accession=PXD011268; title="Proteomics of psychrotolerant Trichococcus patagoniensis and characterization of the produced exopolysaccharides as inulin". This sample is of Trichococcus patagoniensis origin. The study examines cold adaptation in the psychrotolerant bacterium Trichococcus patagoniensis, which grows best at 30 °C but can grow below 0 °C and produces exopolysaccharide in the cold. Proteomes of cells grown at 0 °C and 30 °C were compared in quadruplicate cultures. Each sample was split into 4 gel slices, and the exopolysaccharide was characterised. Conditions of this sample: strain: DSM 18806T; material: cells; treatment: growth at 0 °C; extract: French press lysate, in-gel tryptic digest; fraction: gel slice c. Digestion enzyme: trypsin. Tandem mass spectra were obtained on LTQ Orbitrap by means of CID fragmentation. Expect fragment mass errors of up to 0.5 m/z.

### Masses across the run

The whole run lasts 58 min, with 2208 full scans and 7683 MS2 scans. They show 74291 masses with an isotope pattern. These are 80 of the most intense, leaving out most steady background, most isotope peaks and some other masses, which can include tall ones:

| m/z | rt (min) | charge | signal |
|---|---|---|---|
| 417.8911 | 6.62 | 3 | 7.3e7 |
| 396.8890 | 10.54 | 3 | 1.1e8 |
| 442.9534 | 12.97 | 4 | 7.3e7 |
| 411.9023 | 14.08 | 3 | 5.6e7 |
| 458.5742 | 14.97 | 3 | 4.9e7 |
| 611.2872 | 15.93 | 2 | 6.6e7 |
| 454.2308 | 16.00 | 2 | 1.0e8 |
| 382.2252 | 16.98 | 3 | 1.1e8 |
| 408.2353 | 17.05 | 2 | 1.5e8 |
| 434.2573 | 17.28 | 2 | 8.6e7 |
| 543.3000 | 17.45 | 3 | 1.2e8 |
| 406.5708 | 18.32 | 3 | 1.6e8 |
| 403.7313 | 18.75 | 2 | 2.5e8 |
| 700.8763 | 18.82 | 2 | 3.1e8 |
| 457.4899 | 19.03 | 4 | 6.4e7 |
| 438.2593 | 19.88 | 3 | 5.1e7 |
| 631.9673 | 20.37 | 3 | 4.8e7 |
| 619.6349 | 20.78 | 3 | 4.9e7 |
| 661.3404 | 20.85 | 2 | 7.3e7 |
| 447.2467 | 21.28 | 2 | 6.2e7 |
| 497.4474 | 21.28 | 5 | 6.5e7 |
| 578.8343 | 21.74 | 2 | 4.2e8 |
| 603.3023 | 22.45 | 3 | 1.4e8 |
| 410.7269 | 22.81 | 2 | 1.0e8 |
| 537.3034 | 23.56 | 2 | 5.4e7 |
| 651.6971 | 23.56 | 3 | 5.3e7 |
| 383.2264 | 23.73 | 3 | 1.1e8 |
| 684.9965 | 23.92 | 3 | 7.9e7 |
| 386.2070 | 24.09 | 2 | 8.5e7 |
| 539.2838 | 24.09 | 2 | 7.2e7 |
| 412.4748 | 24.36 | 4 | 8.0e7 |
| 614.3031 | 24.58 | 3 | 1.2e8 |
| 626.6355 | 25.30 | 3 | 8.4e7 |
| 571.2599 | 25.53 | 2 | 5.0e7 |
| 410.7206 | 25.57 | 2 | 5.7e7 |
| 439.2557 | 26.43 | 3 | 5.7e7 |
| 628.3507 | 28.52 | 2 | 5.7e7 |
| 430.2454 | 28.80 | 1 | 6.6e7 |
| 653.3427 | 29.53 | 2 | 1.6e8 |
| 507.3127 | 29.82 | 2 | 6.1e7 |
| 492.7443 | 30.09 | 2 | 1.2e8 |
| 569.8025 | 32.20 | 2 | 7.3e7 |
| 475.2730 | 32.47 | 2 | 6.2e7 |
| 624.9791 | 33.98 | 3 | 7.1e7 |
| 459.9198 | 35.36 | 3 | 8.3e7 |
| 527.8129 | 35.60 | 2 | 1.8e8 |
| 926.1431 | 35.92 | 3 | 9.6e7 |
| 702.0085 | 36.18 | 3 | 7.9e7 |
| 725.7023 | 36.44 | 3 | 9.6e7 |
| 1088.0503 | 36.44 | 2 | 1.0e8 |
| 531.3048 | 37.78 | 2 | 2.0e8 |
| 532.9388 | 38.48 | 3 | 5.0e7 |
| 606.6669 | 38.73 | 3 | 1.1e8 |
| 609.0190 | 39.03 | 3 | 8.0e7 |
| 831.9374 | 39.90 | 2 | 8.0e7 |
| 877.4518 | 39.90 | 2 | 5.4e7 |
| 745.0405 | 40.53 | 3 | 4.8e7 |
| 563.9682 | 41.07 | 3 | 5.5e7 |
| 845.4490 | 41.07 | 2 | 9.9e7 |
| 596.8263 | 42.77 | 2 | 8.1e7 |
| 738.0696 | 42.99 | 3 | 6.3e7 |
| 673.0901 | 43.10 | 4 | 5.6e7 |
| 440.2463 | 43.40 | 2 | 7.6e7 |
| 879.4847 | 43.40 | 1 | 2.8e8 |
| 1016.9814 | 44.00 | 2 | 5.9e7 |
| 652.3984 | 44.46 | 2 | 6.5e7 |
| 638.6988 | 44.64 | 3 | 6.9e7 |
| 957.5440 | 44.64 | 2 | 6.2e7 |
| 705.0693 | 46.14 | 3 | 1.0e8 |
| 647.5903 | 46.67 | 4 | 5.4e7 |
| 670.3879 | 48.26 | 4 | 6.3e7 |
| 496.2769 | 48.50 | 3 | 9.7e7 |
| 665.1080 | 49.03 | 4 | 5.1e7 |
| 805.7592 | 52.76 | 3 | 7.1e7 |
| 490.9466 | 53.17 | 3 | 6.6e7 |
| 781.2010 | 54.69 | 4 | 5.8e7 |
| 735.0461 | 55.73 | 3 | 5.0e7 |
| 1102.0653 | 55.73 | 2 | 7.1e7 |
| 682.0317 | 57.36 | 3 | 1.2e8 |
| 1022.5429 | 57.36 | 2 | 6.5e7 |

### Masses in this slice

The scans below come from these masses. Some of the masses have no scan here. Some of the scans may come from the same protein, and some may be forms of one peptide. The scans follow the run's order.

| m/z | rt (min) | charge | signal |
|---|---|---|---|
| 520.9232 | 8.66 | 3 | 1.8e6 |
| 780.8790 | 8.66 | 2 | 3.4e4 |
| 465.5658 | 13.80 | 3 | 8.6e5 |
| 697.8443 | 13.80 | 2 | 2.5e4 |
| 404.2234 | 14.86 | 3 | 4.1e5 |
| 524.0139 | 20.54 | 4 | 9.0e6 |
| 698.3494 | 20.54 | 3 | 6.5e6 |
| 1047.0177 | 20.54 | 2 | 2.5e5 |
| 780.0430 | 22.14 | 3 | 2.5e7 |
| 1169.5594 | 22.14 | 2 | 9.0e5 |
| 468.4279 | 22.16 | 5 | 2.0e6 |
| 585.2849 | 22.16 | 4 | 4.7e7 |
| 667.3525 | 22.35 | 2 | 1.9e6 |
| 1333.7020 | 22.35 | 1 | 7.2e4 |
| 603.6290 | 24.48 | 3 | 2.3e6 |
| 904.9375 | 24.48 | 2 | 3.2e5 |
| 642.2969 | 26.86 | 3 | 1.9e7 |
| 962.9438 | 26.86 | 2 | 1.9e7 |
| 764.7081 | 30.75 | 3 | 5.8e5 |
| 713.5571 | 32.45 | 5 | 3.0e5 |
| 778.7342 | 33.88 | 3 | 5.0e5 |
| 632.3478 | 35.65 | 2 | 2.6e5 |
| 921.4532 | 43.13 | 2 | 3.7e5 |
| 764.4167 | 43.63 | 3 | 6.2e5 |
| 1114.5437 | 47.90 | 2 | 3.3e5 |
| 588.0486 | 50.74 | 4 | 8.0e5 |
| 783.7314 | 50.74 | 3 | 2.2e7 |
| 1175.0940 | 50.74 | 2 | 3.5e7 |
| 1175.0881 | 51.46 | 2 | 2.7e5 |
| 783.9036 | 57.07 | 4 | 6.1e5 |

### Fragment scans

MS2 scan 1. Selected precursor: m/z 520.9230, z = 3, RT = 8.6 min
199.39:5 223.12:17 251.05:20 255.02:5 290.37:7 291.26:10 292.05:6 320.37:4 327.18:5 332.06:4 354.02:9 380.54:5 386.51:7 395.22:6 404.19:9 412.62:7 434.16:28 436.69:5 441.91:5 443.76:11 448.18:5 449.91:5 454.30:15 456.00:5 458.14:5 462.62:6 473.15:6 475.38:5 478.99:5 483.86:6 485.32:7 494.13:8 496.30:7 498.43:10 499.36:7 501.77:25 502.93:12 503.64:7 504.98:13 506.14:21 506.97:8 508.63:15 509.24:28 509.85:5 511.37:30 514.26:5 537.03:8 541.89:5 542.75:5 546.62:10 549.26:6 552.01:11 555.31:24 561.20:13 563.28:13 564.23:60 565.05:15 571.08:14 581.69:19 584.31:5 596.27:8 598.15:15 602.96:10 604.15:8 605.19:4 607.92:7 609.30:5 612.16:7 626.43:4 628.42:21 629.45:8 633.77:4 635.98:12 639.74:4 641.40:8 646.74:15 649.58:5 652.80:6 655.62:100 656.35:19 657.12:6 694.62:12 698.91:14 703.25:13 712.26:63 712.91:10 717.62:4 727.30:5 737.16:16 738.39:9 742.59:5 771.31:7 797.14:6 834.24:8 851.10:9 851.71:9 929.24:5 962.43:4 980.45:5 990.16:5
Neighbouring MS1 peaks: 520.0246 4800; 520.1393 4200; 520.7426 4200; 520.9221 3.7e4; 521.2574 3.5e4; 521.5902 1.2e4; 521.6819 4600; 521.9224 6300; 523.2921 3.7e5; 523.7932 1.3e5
What each peak is:
434.16  y4
549.26  y5
737.16  y7
980.45  y9
655.62  y12^2
712.26  y13^2
251.05  b2
291.26  b5^2
564.23  b10^2
563.28  b5-H2O
454.30  b8-H2O^2
555.31  b10-H2O^2
698.91  b13-H2O^2
223.12  a2
Plausible peptides:
- HISKDENTSDLSSK | confident, 99%
Protein: Beta-ketoacyl-[acyl-carrier-protein] synthase III (fabH, A0A2T5IKG6)

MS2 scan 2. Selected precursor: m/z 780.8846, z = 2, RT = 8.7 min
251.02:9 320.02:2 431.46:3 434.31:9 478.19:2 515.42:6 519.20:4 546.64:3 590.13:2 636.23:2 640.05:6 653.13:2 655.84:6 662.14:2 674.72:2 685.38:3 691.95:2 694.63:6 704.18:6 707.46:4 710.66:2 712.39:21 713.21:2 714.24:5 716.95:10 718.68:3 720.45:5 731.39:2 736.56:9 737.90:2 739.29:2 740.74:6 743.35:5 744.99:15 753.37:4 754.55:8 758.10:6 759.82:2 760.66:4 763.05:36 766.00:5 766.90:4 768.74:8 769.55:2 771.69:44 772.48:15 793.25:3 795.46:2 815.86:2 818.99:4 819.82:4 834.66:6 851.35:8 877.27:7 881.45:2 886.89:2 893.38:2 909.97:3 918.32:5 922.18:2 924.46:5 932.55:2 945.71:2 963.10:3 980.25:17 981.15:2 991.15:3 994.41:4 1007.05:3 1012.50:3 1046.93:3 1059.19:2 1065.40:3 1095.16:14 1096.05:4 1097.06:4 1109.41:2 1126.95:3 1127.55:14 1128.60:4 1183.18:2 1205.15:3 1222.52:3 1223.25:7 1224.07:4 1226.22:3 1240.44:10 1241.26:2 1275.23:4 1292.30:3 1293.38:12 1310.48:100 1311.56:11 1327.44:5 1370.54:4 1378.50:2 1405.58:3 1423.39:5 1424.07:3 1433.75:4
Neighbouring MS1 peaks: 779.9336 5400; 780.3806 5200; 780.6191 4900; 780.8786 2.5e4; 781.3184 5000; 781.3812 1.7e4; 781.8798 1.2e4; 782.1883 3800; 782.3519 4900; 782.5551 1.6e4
Same neutral mass as scan 1, at another charge and at about the same time. The peaks in common include scan 1's b2, y4, y9 and y13^2.
What each peak is:
434.31  y4
636.23  y6
851.35  y8
980.25  y9
1095.16  y10
1310.48  y12
712.39  y13^2
251.02  b2
1012.50  b9
1127.55  b10
1240.44  b11
1327.44  b12
1293.38  y12-NH3
1405.58  y13-H2O
320.02  b3-H2O
994.41  b9-H2O
1109.41  b10-H2O
1222.52  b11-H2O
771.69  parent-H2O^2
981.15  y9+i
1096.05  y10+i
1128.60  b10+i
1241.26  b11+i
1311.56  y12+i
Plausible peptides:
- HISKDENTSDLSSK | confident, 99%
Protein: Beta-ketoacyl-[acyl-carrier-protein] synthase III (fabH, A0A2T5IKG6)

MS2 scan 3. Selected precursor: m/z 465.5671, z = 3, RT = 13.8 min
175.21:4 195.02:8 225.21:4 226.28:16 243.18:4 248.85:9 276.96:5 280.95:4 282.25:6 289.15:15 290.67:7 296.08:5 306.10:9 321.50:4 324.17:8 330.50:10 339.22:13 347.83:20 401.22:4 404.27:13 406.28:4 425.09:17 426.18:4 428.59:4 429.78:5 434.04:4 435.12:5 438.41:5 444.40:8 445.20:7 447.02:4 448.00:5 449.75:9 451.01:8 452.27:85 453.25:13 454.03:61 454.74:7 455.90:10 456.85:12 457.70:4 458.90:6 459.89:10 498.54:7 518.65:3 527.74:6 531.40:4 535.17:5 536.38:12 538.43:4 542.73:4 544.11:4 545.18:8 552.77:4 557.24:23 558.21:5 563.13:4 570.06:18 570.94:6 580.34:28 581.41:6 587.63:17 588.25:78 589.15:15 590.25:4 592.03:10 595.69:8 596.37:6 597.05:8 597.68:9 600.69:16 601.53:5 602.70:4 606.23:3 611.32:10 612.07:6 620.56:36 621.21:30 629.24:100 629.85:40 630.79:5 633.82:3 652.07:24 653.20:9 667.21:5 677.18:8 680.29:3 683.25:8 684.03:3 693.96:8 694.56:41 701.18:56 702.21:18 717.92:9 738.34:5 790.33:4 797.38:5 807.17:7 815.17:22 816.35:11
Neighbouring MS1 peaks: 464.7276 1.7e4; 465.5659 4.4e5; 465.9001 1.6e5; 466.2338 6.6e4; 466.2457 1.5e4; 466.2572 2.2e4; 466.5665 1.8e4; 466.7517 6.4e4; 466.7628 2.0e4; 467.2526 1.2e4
What each peak is:
175.21  y1
289.15  y2
452.27  y3
580.34  y4
694.56  y5
347.83  y5^2
404.27  y6^2
536.38  y8^2
600.69  y9^2
629.24  y10^2
195.02  b2
324.17  b3
425.09  b4
588.25  b5
701.18  b6
306.10  b3-H2O
459.89  parent-H2O^3
426.18  b4+i
453.25  y3+i
581.41  y4+i
589.15  b5+i
702.21  b6+i
Plausible peptides:
- HGETYLNKYNR | confident, 99%
Protein: Putative phosphoglycerate mutase (C8U37_105174, A0A2T5IN77)

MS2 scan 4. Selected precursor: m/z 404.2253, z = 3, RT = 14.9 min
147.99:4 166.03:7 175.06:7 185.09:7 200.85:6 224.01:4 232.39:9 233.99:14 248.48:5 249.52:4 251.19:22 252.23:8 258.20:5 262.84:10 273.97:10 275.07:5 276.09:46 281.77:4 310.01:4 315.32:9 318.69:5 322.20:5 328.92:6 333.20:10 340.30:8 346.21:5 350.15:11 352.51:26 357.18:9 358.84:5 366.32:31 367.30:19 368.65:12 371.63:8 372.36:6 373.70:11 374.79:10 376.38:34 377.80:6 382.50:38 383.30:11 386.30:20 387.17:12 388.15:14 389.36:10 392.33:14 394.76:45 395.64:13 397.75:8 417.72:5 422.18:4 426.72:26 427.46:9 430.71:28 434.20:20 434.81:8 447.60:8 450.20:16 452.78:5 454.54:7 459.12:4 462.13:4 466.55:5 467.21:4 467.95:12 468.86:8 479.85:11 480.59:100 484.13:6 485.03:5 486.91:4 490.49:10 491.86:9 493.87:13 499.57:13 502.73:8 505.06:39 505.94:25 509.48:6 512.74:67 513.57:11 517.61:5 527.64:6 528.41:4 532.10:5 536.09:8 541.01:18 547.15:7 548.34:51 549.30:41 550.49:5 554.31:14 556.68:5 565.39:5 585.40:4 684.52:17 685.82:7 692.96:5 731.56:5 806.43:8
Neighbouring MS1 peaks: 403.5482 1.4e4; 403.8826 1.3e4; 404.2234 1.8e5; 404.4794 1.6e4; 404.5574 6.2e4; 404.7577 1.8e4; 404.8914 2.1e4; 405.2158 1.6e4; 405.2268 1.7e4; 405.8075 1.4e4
What each peak is:
731.56  y7
251.19  b2
276.09  b5^2
376.38  b7^2
366.32  b3 or y7^2
480.59  y9^2 or b4
Plausible peptides:
- HLDNASISVVR | tentative, 55%
Protein: Putative phosphoglycerate mutase (C8U37_105174, A0A2T5IN77), if the peptide is right

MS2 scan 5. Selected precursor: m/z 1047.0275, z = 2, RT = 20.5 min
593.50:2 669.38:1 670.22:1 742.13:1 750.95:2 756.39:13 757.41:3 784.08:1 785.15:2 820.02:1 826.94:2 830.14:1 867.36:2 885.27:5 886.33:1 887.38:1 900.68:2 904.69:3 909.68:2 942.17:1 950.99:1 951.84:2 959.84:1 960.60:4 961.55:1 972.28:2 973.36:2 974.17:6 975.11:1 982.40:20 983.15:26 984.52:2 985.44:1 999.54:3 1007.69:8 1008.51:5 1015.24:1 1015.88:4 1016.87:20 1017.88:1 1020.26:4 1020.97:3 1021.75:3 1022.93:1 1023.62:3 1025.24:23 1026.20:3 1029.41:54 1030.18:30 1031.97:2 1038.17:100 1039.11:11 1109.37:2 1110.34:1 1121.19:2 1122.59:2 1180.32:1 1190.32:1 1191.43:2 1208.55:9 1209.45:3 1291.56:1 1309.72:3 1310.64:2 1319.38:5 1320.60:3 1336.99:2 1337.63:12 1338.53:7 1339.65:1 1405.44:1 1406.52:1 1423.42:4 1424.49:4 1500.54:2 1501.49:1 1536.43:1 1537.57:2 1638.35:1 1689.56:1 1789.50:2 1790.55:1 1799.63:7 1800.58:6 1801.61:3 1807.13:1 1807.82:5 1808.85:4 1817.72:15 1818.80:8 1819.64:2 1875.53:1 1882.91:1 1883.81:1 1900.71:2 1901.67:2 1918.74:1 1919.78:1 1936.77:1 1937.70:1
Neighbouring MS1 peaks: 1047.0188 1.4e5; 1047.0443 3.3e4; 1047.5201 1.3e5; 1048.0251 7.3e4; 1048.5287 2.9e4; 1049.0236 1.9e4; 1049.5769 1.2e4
What each peak is:
1423.42  y12
1807.82  y16
904.69  y16^2
982.40  y17^2
1109.37  b10
1337.63  b12
750.95  b13^2
1817.72  b16
1799.63  b16-H2O
756.39  y6 or a7
1208.55  y10 or b11
1038.17  parent-H2O^2
1110.34  b10+i
1338.53  b12+i
1424.49  y12+i
1800.58  b16-H2O+i
1808.85  y16+i
1818.80  b16+i
Plausible peptides:
- ERGITINTSHVEYSTETR | confident, 99%
Protein: Elongation factor Tu (tuf, A0A2T5IP87)

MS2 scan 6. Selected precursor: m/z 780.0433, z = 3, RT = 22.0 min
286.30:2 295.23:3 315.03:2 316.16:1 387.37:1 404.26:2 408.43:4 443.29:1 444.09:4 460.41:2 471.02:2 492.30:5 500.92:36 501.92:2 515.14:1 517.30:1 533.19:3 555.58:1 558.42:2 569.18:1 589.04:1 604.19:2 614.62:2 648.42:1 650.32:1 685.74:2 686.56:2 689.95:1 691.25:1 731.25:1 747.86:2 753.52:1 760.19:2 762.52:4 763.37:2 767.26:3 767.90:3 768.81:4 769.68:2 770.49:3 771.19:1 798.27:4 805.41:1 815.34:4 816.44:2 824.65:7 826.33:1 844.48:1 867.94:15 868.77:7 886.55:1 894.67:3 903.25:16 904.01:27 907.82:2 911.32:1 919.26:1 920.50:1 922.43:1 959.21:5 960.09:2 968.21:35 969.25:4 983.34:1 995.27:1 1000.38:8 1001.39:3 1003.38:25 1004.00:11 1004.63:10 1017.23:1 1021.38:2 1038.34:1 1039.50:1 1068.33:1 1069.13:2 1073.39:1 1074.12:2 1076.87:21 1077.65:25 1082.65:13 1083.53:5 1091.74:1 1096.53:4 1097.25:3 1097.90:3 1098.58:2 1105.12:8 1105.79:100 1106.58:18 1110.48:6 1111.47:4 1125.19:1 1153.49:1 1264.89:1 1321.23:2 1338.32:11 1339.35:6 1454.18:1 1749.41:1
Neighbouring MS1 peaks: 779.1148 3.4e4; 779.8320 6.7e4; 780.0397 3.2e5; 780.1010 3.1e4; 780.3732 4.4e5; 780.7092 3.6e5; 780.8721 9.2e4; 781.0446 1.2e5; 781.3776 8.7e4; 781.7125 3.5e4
What each peak is:
295.23  y4^2
815.34  y6
1000.38  y8
500.92  y8^2
685.74  y12^2
767.26  y13^2
867.94  y15^2
903.25  y16^2
1003.38  y18^2
1076.87  y19^2
1105.79  y20^2
533.19  b5
604.19  b6
1110.48  b11
1338.32  b13
762.52  b15^2
1082.65  b20^2
798.27  y6-NH3
1096.53  y20-H2O^2
315.03  b3-H2O
968.21  b9 or y17^2
816.44  y6+i
1001.39  y8+i
1111.47  b11+i
1339.35  b13+i
Plausible peptides:
- KGFAEASNYAAIDNAPEERER | confident, 99%
Protein: Elongation factor Tu (tuf, A0A2T5IP87)

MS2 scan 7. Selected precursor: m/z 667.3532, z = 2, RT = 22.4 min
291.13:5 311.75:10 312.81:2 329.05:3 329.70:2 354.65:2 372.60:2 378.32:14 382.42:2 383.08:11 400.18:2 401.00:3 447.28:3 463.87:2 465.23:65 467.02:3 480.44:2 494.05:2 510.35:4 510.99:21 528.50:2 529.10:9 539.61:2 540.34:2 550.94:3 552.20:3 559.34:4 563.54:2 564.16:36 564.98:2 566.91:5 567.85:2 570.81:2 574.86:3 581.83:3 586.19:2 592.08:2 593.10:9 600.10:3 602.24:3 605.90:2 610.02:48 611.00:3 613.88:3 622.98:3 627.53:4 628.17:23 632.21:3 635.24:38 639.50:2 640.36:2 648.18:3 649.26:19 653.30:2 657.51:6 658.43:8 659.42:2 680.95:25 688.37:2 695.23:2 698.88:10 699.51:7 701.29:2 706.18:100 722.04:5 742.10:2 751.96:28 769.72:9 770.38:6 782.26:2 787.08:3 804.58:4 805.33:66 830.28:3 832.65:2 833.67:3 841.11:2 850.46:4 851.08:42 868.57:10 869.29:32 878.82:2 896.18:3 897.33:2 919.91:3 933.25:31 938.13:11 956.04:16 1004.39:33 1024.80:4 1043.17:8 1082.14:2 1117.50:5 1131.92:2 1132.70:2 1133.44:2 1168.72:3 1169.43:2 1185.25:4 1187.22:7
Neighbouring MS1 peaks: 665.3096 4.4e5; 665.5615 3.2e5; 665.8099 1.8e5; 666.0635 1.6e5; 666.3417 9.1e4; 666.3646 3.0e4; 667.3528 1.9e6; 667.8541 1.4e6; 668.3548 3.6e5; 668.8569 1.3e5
What each peak is:
291.13  y3
378.32  y4
465.23  y5
564.16  y6
635.24  y7
706.18  y8
805.33  y9
933.25  y10
1004.39  y11
1117.50  y12
401.00  b4
529.10  b5
628.17  b6
770.38  b8
869.29  b9
383.08  b4-H2O
510.99  b5-H2O
610.02  b6-H2O
600.10  a6
658.43  parent-H2O^2
564.98  y6+i
611.00  b6-H2O+i
Plausible peptides:
- ESIAQVAAVSSGSK | confident, 99%
Protein: Chaperonin GroEL (groEL, A0A2T5I8C0)

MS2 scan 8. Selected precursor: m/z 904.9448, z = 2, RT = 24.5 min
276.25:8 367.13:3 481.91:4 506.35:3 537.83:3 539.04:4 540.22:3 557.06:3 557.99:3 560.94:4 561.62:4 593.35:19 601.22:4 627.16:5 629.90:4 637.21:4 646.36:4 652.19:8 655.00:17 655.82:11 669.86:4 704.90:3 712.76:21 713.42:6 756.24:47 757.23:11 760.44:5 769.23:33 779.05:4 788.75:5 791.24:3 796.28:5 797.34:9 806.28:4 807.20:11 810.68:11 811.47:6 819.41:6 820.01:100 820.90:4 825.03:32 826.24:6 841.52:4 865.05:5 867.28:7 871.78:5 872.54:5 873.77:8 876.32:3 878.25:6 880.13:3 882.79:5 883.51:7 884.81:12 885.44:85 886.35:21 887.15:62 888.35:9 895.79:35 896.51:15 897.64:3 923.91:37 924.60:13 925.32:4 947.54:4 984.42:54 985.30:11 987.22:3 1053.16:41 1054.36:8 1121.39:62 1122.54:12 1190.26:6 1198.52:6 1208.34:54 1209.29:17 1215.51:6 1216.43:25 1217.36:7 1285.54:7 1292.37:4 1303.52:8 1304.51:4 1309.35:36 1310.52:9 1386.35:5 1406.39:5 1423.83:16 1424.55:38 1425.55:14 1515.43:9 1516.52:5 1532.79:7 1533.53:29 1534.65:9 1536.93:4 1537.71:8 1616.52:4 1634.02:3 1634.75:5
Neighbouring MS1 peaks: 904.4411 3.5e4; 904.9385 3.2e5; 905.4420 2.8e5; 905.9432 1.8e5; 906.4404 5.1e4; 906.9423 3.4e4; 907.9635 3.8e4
What each peak is:
276.25  y2
593.35  y5
756.24  y6
885.44  y7
984.42  y8
1121.39  y9
1208.34  y10
1309.35  y11
655.00  y11^2
1424.55  y12
712.76  y12^2
1537.71  y13
769.23  y13^2
820.01  y14^2
876.32  y15^2
601.22  b6
924.60  b9
1053.16  b10
1216.43  b11
1303.52  b12
1533.53  b14
1634.75  b15
1292.37  y11-NH3
367.13  b4-H2O
807.20  b8-H2O
1198.52  b11-H2O
1285.54  b12-H2O
1515.43  b14-H2O
1616.52  b15-H2O
797.34  a8
895.79  parent-H2O^2
757.23  y6+i
886.35  y7+i
985.30  y8+i
1054.36  b10+i
1122.54  y9+i
1209.29  y10+i
1217.36  b11+i
1304.51  b12+i
1310.52  y11+i
1425.55  y12+i
1534.65  b14+i
Plausible peptides:
- GITIN[Deamidated]TSHVEYSTETR | fairly confident, 95%
Protein: Elongation factor Tu (tuf, A0A2T5IP87)

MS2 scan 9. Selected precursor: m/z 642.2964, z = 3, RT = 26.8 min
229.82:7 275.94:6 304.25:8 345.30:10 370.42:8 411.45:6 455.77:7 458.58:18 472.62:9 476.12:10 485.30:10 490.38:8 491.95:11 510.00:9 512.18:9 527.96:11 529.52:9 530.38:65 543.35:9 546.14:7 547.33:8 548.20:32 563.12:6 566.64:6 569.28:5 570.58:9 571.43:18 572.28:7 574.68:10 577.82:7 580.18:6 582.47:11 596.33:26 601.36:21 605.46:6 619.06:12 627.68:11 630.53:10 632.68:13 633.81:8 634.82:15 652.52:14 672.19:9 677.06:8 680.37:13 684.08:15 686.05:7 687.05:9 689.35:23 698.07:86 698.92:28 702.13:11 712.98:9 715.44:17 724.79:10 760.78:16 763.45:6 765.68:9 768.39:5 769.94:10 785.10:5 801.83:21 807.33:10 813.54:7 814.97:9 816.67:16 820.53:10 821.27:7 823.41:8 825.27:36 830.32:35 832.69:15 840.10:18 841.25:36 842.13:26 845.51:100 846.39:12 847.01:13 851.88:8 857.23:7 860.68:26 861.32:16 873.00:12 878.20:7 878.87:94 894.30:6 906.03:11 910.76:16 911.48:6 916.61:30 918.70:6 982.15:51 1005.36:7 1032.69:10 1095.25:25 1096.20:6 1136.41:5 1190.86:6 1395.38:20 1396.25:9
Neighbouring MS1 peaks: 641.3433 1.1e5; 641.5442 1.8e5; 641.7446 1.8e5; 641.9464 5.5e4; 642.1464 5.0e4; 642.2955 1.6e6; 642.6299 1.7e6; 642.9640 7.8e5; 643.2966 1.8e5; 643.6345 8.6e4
What each peak is:
530.38  y4
601.36  y5
830.32  y7
543.35  y10^2
760.78  y14^2
825.27  y15^2
860.68  y16^2
275.94  b3
476.12  b5
563.12  b6
677.06  b7
840.10  b8
982.15  b10
491.95  b10^2
1095.25  b11
548.20  b11^2
1395.38  b14
698.07  b14^2
512.18  y4-H2O
851.88  y16-H2O^2
894.30  b9-NH3
689.35  b14-H2O^2
1096.20  b11+i
1396.25  b14+i
Plausible peptides:
- GFAEASNYAAIDNAPEER | confident, 99%
Protein: Elongation factor Tu (tuf, A0A2T5IP87)

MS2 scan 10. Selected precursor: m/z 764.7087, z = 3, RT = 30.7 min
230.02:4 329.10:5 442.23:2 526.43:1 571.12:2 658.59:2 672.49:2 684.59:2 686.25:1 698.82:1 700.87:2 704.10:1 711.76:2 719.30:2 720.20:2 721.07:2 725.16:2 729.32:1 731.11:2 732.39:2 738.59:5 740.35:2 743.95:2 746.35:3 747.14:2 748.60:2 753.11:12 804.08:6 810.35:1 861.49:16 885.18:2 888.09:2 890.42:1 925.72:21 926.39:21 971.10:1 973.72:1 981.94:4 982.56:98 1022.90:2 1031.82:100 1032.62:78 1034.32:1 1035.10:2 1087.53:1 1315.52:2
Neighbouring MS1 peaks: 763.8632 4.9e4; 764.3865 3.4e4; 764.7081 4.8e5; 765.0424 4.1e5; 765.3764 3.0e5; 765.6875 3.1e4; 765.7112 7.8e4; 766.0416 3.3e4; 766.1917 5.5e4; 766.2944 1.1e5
What each peak is:
658.59  y12^2
804.08  y15^2
861.49  y16^2
926.39  y17^2
982.56  y18^2
1031.82  y19^2
230.02  b2
329.10  b3
571.12  b5
753.11  y6-H2O or b15-NH3^2
Plausible peptides:
- TQVLEDGAYASEGSLYFKGEK | fairly confident, 90%
Protein: UDP-N-acetylmuramoylalanine--D-glutamate ligase (murD, A0A2T5IR27)

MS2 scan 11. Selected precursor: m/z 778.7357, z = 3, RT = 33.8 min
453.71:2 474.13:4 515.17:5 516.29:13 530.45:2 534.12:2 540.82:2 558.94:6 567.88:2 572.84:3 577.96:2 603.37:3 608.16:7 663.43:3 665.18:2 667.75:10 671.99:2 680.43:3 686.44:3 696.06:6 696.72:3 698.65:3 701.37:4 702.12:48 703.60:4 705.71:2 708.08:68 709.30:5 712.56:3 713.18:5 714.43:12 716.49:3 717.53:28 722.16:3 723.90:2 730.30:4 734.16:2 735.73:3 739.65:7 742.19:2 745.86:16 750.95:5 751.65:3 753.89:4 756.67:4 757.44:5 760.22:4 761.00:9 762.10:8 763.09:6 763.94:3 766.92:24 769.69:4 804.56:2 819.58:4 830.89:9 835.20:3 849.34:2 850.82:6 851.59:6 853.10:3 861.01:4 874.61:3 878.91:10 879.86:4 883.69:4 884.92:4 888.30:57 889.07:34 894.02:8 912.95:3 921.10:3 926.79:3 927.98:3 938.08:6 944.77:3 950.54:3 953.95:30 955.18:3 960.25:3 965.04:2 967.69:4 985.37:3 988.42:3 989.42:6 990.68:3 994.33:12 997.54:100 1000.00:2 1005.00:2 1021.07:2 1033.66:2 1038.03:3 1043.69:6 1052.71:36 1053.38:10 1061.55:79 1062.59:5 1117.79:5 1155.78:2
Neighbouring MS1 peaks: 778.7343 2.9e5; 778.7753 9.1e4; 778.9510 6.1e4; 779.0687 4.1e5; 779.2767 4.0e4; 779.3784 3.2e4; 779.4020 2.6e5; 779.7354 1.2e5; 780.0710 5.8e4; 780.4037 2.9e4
What each peak is:
667.75  y12^2
717.53  y13^2
766.92  y14^2
830.89  y15^2
888.30  y16^2
953.95  y17^2
997.54  y18^2
1061.55  y19^2
708.08  y19^3
745.86  y20^3
1052.71  y19-H2O^2
Plausible peptides:
- VLQSMDQVVENANALTAQM[Oxidation]KK | confident, 99%
Protein: Tyrosine--tRNA ligase (tyrS, A0A2T5IPC6)

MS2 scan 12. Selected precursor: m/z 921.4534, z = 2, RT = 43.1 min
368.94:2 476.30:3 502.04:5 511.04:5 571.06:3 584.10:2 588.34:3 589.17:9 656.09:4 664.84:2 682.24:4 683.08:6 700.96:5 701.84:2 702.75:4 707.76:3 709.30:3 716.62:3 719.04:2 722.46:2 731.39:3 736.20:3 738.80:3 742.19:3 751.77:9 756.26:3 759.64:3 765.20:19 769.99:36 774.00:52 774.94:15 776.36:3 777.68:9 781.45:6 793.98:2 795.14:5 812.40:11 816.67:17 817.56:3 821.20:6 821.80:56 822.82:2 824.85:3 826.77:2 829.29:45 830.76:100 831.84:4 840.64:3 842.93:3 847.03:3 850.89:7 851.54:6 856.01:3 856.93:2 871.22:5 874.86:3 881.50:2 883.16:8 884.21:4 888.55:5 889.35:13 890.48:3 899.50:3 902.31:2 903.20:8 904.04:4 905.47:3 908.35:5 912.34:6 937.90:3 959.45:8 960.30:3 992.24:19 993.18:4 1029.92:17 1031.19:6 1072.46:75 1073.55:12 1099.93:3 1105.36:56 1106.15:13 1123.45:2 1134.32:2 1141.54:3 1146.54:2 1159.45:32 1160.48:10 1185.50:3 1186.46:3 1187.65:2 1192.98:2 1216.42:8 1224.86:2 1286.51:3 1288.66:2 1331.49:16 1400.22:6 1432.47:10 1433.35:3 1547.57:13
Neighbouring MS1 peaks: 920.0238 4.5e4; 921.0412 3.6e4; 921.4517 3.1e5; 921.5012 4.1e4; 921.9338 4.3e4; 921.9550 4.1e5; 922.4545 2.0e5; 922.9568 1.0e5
What each peak is:
511.04  y4
683.08  y6
769.99  y7
883.16  y8
1186.46  y10
829.29  y15^2
656.09  b7
812.40  b8
959.45  b9
1072.46  b10
1159.45  b11
1216.42  b12
1331.49  b13
1432.47  b14
1547.57  b15
830.76  b16^2
1141.54  b11-H2O
821.80  b16-H2O^2
765.20  y13^2 or b15-H2O^2
884.21  y8+i
960.30  b9+i
1073.55  b10+i
1160.48  b11+i
1187.65  y10+i
1433.35  b14+i
Plausible peptides:
- LAAGEVDRFLSGDTDIY | confident, 99%
Protein: Glutamate synthase (NADH) small subunit (C8U37_10540, A0A2T5IMU9)

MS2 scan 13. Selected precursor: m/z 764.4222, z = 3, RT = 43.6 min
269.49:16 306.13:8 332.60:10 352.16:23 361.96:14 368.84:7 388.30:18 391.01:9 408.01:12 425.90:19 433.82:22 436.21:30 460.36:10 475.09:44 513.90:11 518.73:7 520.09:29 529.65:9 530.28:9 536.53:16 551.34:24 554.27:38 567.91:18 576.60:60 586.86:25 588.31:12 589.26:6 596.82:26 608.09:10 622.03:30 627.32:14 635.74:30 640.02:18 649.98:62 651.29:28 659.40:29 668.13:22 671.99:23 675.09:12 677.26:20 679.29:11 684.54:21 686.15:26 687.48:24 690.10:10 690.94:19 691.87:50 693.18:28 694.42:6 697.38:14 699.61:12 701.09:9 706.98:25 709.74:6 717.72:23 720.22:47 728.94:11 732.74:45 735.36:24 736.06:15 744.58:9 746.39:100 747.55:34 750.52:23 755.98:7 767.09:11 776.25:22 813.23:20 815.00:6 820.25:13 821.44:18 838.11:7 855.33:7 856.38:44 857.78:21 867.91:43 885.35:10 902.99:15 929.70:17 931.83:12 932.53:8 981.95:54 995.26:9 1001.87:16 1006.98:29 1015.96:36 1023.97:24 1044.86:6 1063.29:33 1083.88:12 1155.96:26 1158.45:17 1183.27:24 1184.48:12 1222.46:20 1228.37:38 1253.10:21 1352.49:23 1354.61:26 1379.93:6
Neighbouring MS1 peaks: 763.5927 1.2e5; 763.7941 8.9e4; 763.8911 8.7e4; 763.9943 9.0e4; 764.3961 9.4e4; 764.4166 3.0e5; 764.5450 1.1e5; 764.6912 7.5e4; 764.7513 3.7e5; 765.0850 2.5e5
What each peak is: none made
Plausible peptides: none found

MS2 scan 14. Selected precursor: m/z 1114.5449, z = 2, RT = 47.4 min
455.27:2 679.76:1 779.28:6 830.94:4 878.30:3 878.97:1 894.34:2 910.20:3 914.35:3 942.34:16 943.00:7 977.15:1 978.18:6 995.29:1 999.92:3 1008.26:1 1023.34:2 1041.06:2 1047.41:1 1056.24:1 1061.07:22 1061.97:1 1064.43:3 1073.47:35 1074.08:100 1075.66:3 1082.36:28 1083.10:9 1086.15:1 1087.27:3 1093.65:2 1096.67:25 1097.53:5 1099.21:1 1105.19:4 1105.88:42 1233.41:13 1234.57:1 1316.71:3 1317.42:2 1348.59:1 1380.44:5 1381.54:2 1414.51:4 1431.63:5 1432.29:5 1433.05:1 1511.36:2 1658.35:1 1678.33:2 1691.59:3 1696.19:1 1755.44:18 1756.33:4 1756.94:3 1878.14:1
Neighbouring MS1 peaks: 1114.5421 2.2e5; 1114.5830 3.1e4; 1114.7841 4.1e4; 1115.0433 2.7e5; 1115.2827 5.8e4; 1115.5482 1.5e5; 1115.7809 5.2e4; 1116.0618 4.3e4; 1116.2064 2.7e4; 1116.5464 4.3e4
What each peak is:
779.28  y7
894.34  y8
1233.41  y11
1380.44  y12
878.30  y15^2
942.34  y16^2
999.92  y17^2
978.18  b8-NH3
1317.42  b11-NH3
1432.29  b12-NH3
1105.88  parent-H2O^2
1234.57  y11+i
1381.54  y12+i
Plausible peptides:
- QTDKPFMM[Oxidation]PIEDVFSITGR | fairly confident, 90%
- QTDKPFM[Oxidation]MPIEDVFSITGR | doubtful, 10%
Protein: Elongation factor Tu (tuf, A0A2T5IP87)

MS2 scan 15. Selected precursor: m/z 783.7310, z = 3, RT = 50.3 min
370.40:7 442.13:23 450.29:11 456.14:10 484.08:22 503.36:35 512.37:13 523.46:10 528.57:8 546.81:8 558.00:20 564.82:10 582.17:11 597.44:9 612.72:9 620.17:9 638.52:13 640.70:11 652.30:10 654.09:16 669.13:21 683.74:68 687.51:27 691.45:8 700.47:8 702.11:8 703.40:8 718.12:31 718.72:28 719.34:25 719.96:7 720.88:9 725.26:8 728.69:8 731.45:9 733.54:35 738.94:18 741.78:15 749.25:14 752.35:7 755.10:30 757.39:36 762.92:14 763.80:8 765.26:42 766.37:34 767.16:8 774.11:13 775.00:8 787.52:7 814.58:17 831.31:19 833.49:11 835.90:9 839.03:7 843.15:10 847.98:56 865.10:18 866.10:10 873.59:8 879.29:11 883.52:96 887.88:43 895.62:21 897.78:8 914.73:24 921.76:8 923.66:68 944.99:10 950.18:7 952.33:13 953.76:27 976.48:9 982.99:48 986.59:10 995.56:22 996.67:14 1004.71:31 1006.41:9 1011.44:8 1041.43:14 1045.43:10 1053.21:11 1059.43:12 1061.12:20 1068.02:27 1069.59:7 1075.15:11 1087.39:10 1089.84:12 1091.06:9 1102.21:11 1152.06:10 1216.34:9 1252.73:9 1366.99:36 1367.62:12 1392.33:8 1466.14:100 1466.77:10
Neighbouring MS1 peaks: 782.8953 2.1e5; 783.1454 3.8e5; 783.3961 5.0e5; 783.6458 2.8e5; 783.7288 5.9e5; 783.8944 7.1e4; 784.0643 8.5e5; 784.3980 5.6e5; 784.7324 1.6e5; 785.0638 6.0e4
What each peak is:
503.36  y5
687.51  y7
883.52  y9
1366.99  y14
683.74  y14^2
757.39  y15^2
1004.71  y19^2
1061.12  y20^2
1367.62  b12
1466.77  b13
703.40  b6-H2O
1252.73  b11 or y13-NH3
Plausible peptides:
- DLLTDYDFPGDDVPVIAGSALR | confident, 99%
Protein: Elongation factor Tu (tuf, A0A2T5IP87)

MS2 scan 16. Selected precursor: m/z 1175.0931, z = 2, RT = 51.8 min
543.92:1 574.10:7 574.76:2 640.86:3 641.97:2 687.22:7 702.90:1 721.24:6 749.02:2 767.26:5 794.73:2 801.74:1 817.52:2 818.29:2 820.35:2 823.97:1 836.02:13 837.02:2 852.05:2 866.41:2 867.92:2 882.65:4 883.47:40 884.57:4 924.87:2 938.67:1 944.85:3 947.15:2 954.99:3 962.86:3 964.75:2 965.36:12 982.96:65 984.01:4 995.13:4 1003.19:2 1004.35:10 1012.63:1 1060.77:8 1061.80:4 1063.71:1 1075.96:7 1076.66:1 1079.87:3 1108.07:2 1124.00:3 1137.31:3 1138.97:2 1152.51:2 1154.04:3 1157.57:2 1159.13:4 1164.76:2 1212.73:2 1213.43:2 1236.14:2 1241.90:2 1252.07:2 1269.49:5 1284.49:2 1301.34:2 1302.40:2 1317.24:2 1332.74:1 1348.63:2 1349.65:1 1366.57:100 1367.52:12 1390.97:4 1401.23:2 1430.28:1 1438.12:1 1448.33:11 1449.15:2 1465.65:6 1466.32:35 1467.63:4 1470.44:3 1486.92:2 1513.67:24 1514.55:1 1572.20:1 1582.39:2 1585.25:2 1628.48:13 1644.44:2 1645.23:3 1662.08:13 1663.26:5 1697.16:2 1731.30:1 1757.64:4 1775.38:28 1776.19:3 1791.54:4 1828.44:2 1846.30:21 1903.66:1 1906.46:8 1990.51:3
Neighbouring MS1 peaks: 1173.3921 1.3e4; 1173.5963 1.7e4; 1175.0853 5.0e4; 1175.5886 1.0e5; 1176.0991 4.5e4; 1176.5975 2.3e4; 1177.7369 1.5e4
The same neutral mass as scan 15, at another charge. The peaks in common include that scan's b13, y7, y9, y14, y19^2 and y20^2.
What each peak is:
574.10  y6
687.22  y7
883.47  y9
1269.49  y13
1366.57  y14
1513.67  y15
1628.48  y16
1906.46  y18
1004.35  y19^2
1060.77  y20^2
721.24  b6
836.02  b7
982.96  b8
1137.31  b10
1466.32  b13
1775.38  b16
866.41  y9-NH3
818.29  b7-H2O
1448.33  b13-H2O
1757.64  b16-H2O
965.36  b8-H2O or y10-NH3
837.02  b7+i
884.57  y9+i
984.01  b8+i
1449.15  b13-H2O+i
1514.55  y15+i
1776.19  b16+i
Plausible peptides:
- DLLTDYDFPGDDVPVIAGSALR | confident, 99%
Protein: Elongation factor Tu (tuf, A0A2T5IP87)

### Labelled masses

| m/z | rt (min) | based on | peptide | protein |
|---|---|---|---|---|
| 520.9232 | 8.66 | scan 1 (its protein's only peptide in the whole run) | HISKDENTSDLSSK | fabH (rests on one peptide) |
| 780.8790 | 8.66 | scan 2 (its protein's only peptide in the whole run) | HISKDENTSDLSSK | fabH (rests on one peptide) |
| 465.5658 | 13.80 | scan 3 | HGETYLNKYNR | Putative phosphoglycerate mutase (A0A2T5IN77) |
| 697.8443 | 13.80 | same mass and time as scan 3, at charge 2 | HGETYLNKYNR | Putative phosphoglycerate mutase (A0A2T5IN77) |
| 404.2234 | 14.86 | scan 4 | HLDNASISVVR (uncertain) | Putative phosphoglycerate mutase (A0A2T5IN77), if the peptide is right |
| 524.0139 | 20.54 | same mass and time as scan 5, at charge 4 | ERGITINTSHVEYSTETR | tuf |
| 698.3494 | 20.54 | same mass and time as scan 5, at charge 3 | ERGITINTSHVEYSTETR | tuf |
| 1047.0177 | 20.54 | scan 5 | ERGITINTSHVEYSTETR | tuf |
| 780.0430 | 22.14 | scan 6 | KGFAEASNYAAIDNAPEERER | tuf |
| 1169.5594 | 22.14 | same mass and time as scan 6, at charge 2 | KGFAEASNYAAIDNAPEERER | tuf |
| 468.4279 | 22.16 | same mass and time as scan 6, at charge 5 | KGFAEASNYAAIDNAPEERER | tuf |
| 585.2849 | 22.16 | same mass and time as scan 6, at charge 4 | KGFAEASNYAAIDNAPEERER | tuf |
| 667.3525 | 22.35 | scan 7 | ESIAQVAAVSSGSK | groEL |
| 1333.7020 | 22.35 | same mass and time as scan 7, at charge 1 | ESIAQVAAVSSGSK | groEL |
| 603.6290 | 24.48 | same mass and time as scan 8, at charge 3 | GITIN[Deamidated]TSHVEYSTETR | tuf |
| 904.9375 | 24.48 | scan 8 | GITIN[Deamidated]TSHVEYSTETR | tuf |
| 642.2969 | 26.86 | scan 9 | GFAEASNYAAIDNAPEER | tuf |
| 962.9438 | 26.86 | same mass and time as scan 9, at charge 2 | GFAEASNYAAIDNAPEER | tuf |
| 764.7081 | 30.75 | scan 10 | TQVLEDGAYASEGSLYFKGEK | murD |
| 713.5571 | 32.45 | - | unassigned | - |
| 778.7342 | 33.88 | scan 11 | VLQSMDQVVENANALTAQM[Oxidation]KK | tyrS |
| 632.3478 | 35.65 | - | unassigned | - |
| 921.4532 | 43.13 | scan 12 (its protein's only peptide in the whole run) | LAAGEVDRFLSGDTDIY | Glutamate synthase (NADH) small subunit (A0A2T5IMU9) (rests on one peptide) |
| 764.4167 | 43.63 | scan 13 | unassigned | - |
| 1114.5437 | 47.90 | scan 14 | QTDKPFMM[Oxidation]PIEDVFSITGR (site uncertain) | tuf |
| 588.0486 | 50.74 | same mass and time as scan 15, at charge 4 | DLLTDYDFPGDDVPVIAGSALR | tuf |
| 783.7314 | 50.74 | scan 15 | DLLTDYDFPGDDVPVIAGSALR | tuf |
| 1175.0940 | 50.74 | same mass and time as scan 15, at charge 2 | DLLTDYDFPGDDVPVIAGSALR | tuf |
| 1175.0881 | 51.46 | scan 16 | DLLTDYDFPGDDVPVIAGSALR | tuf |
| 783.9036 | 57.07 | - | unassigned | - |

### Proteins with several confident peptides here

- Scans 5, 6, 8, 9, 14, 15 and 16: 6 peptides of Elongation factor Tu (tuf, A0A2T5IP87). These scans cover residues 39-75, 156-177 and 206-224 of its 395 residues.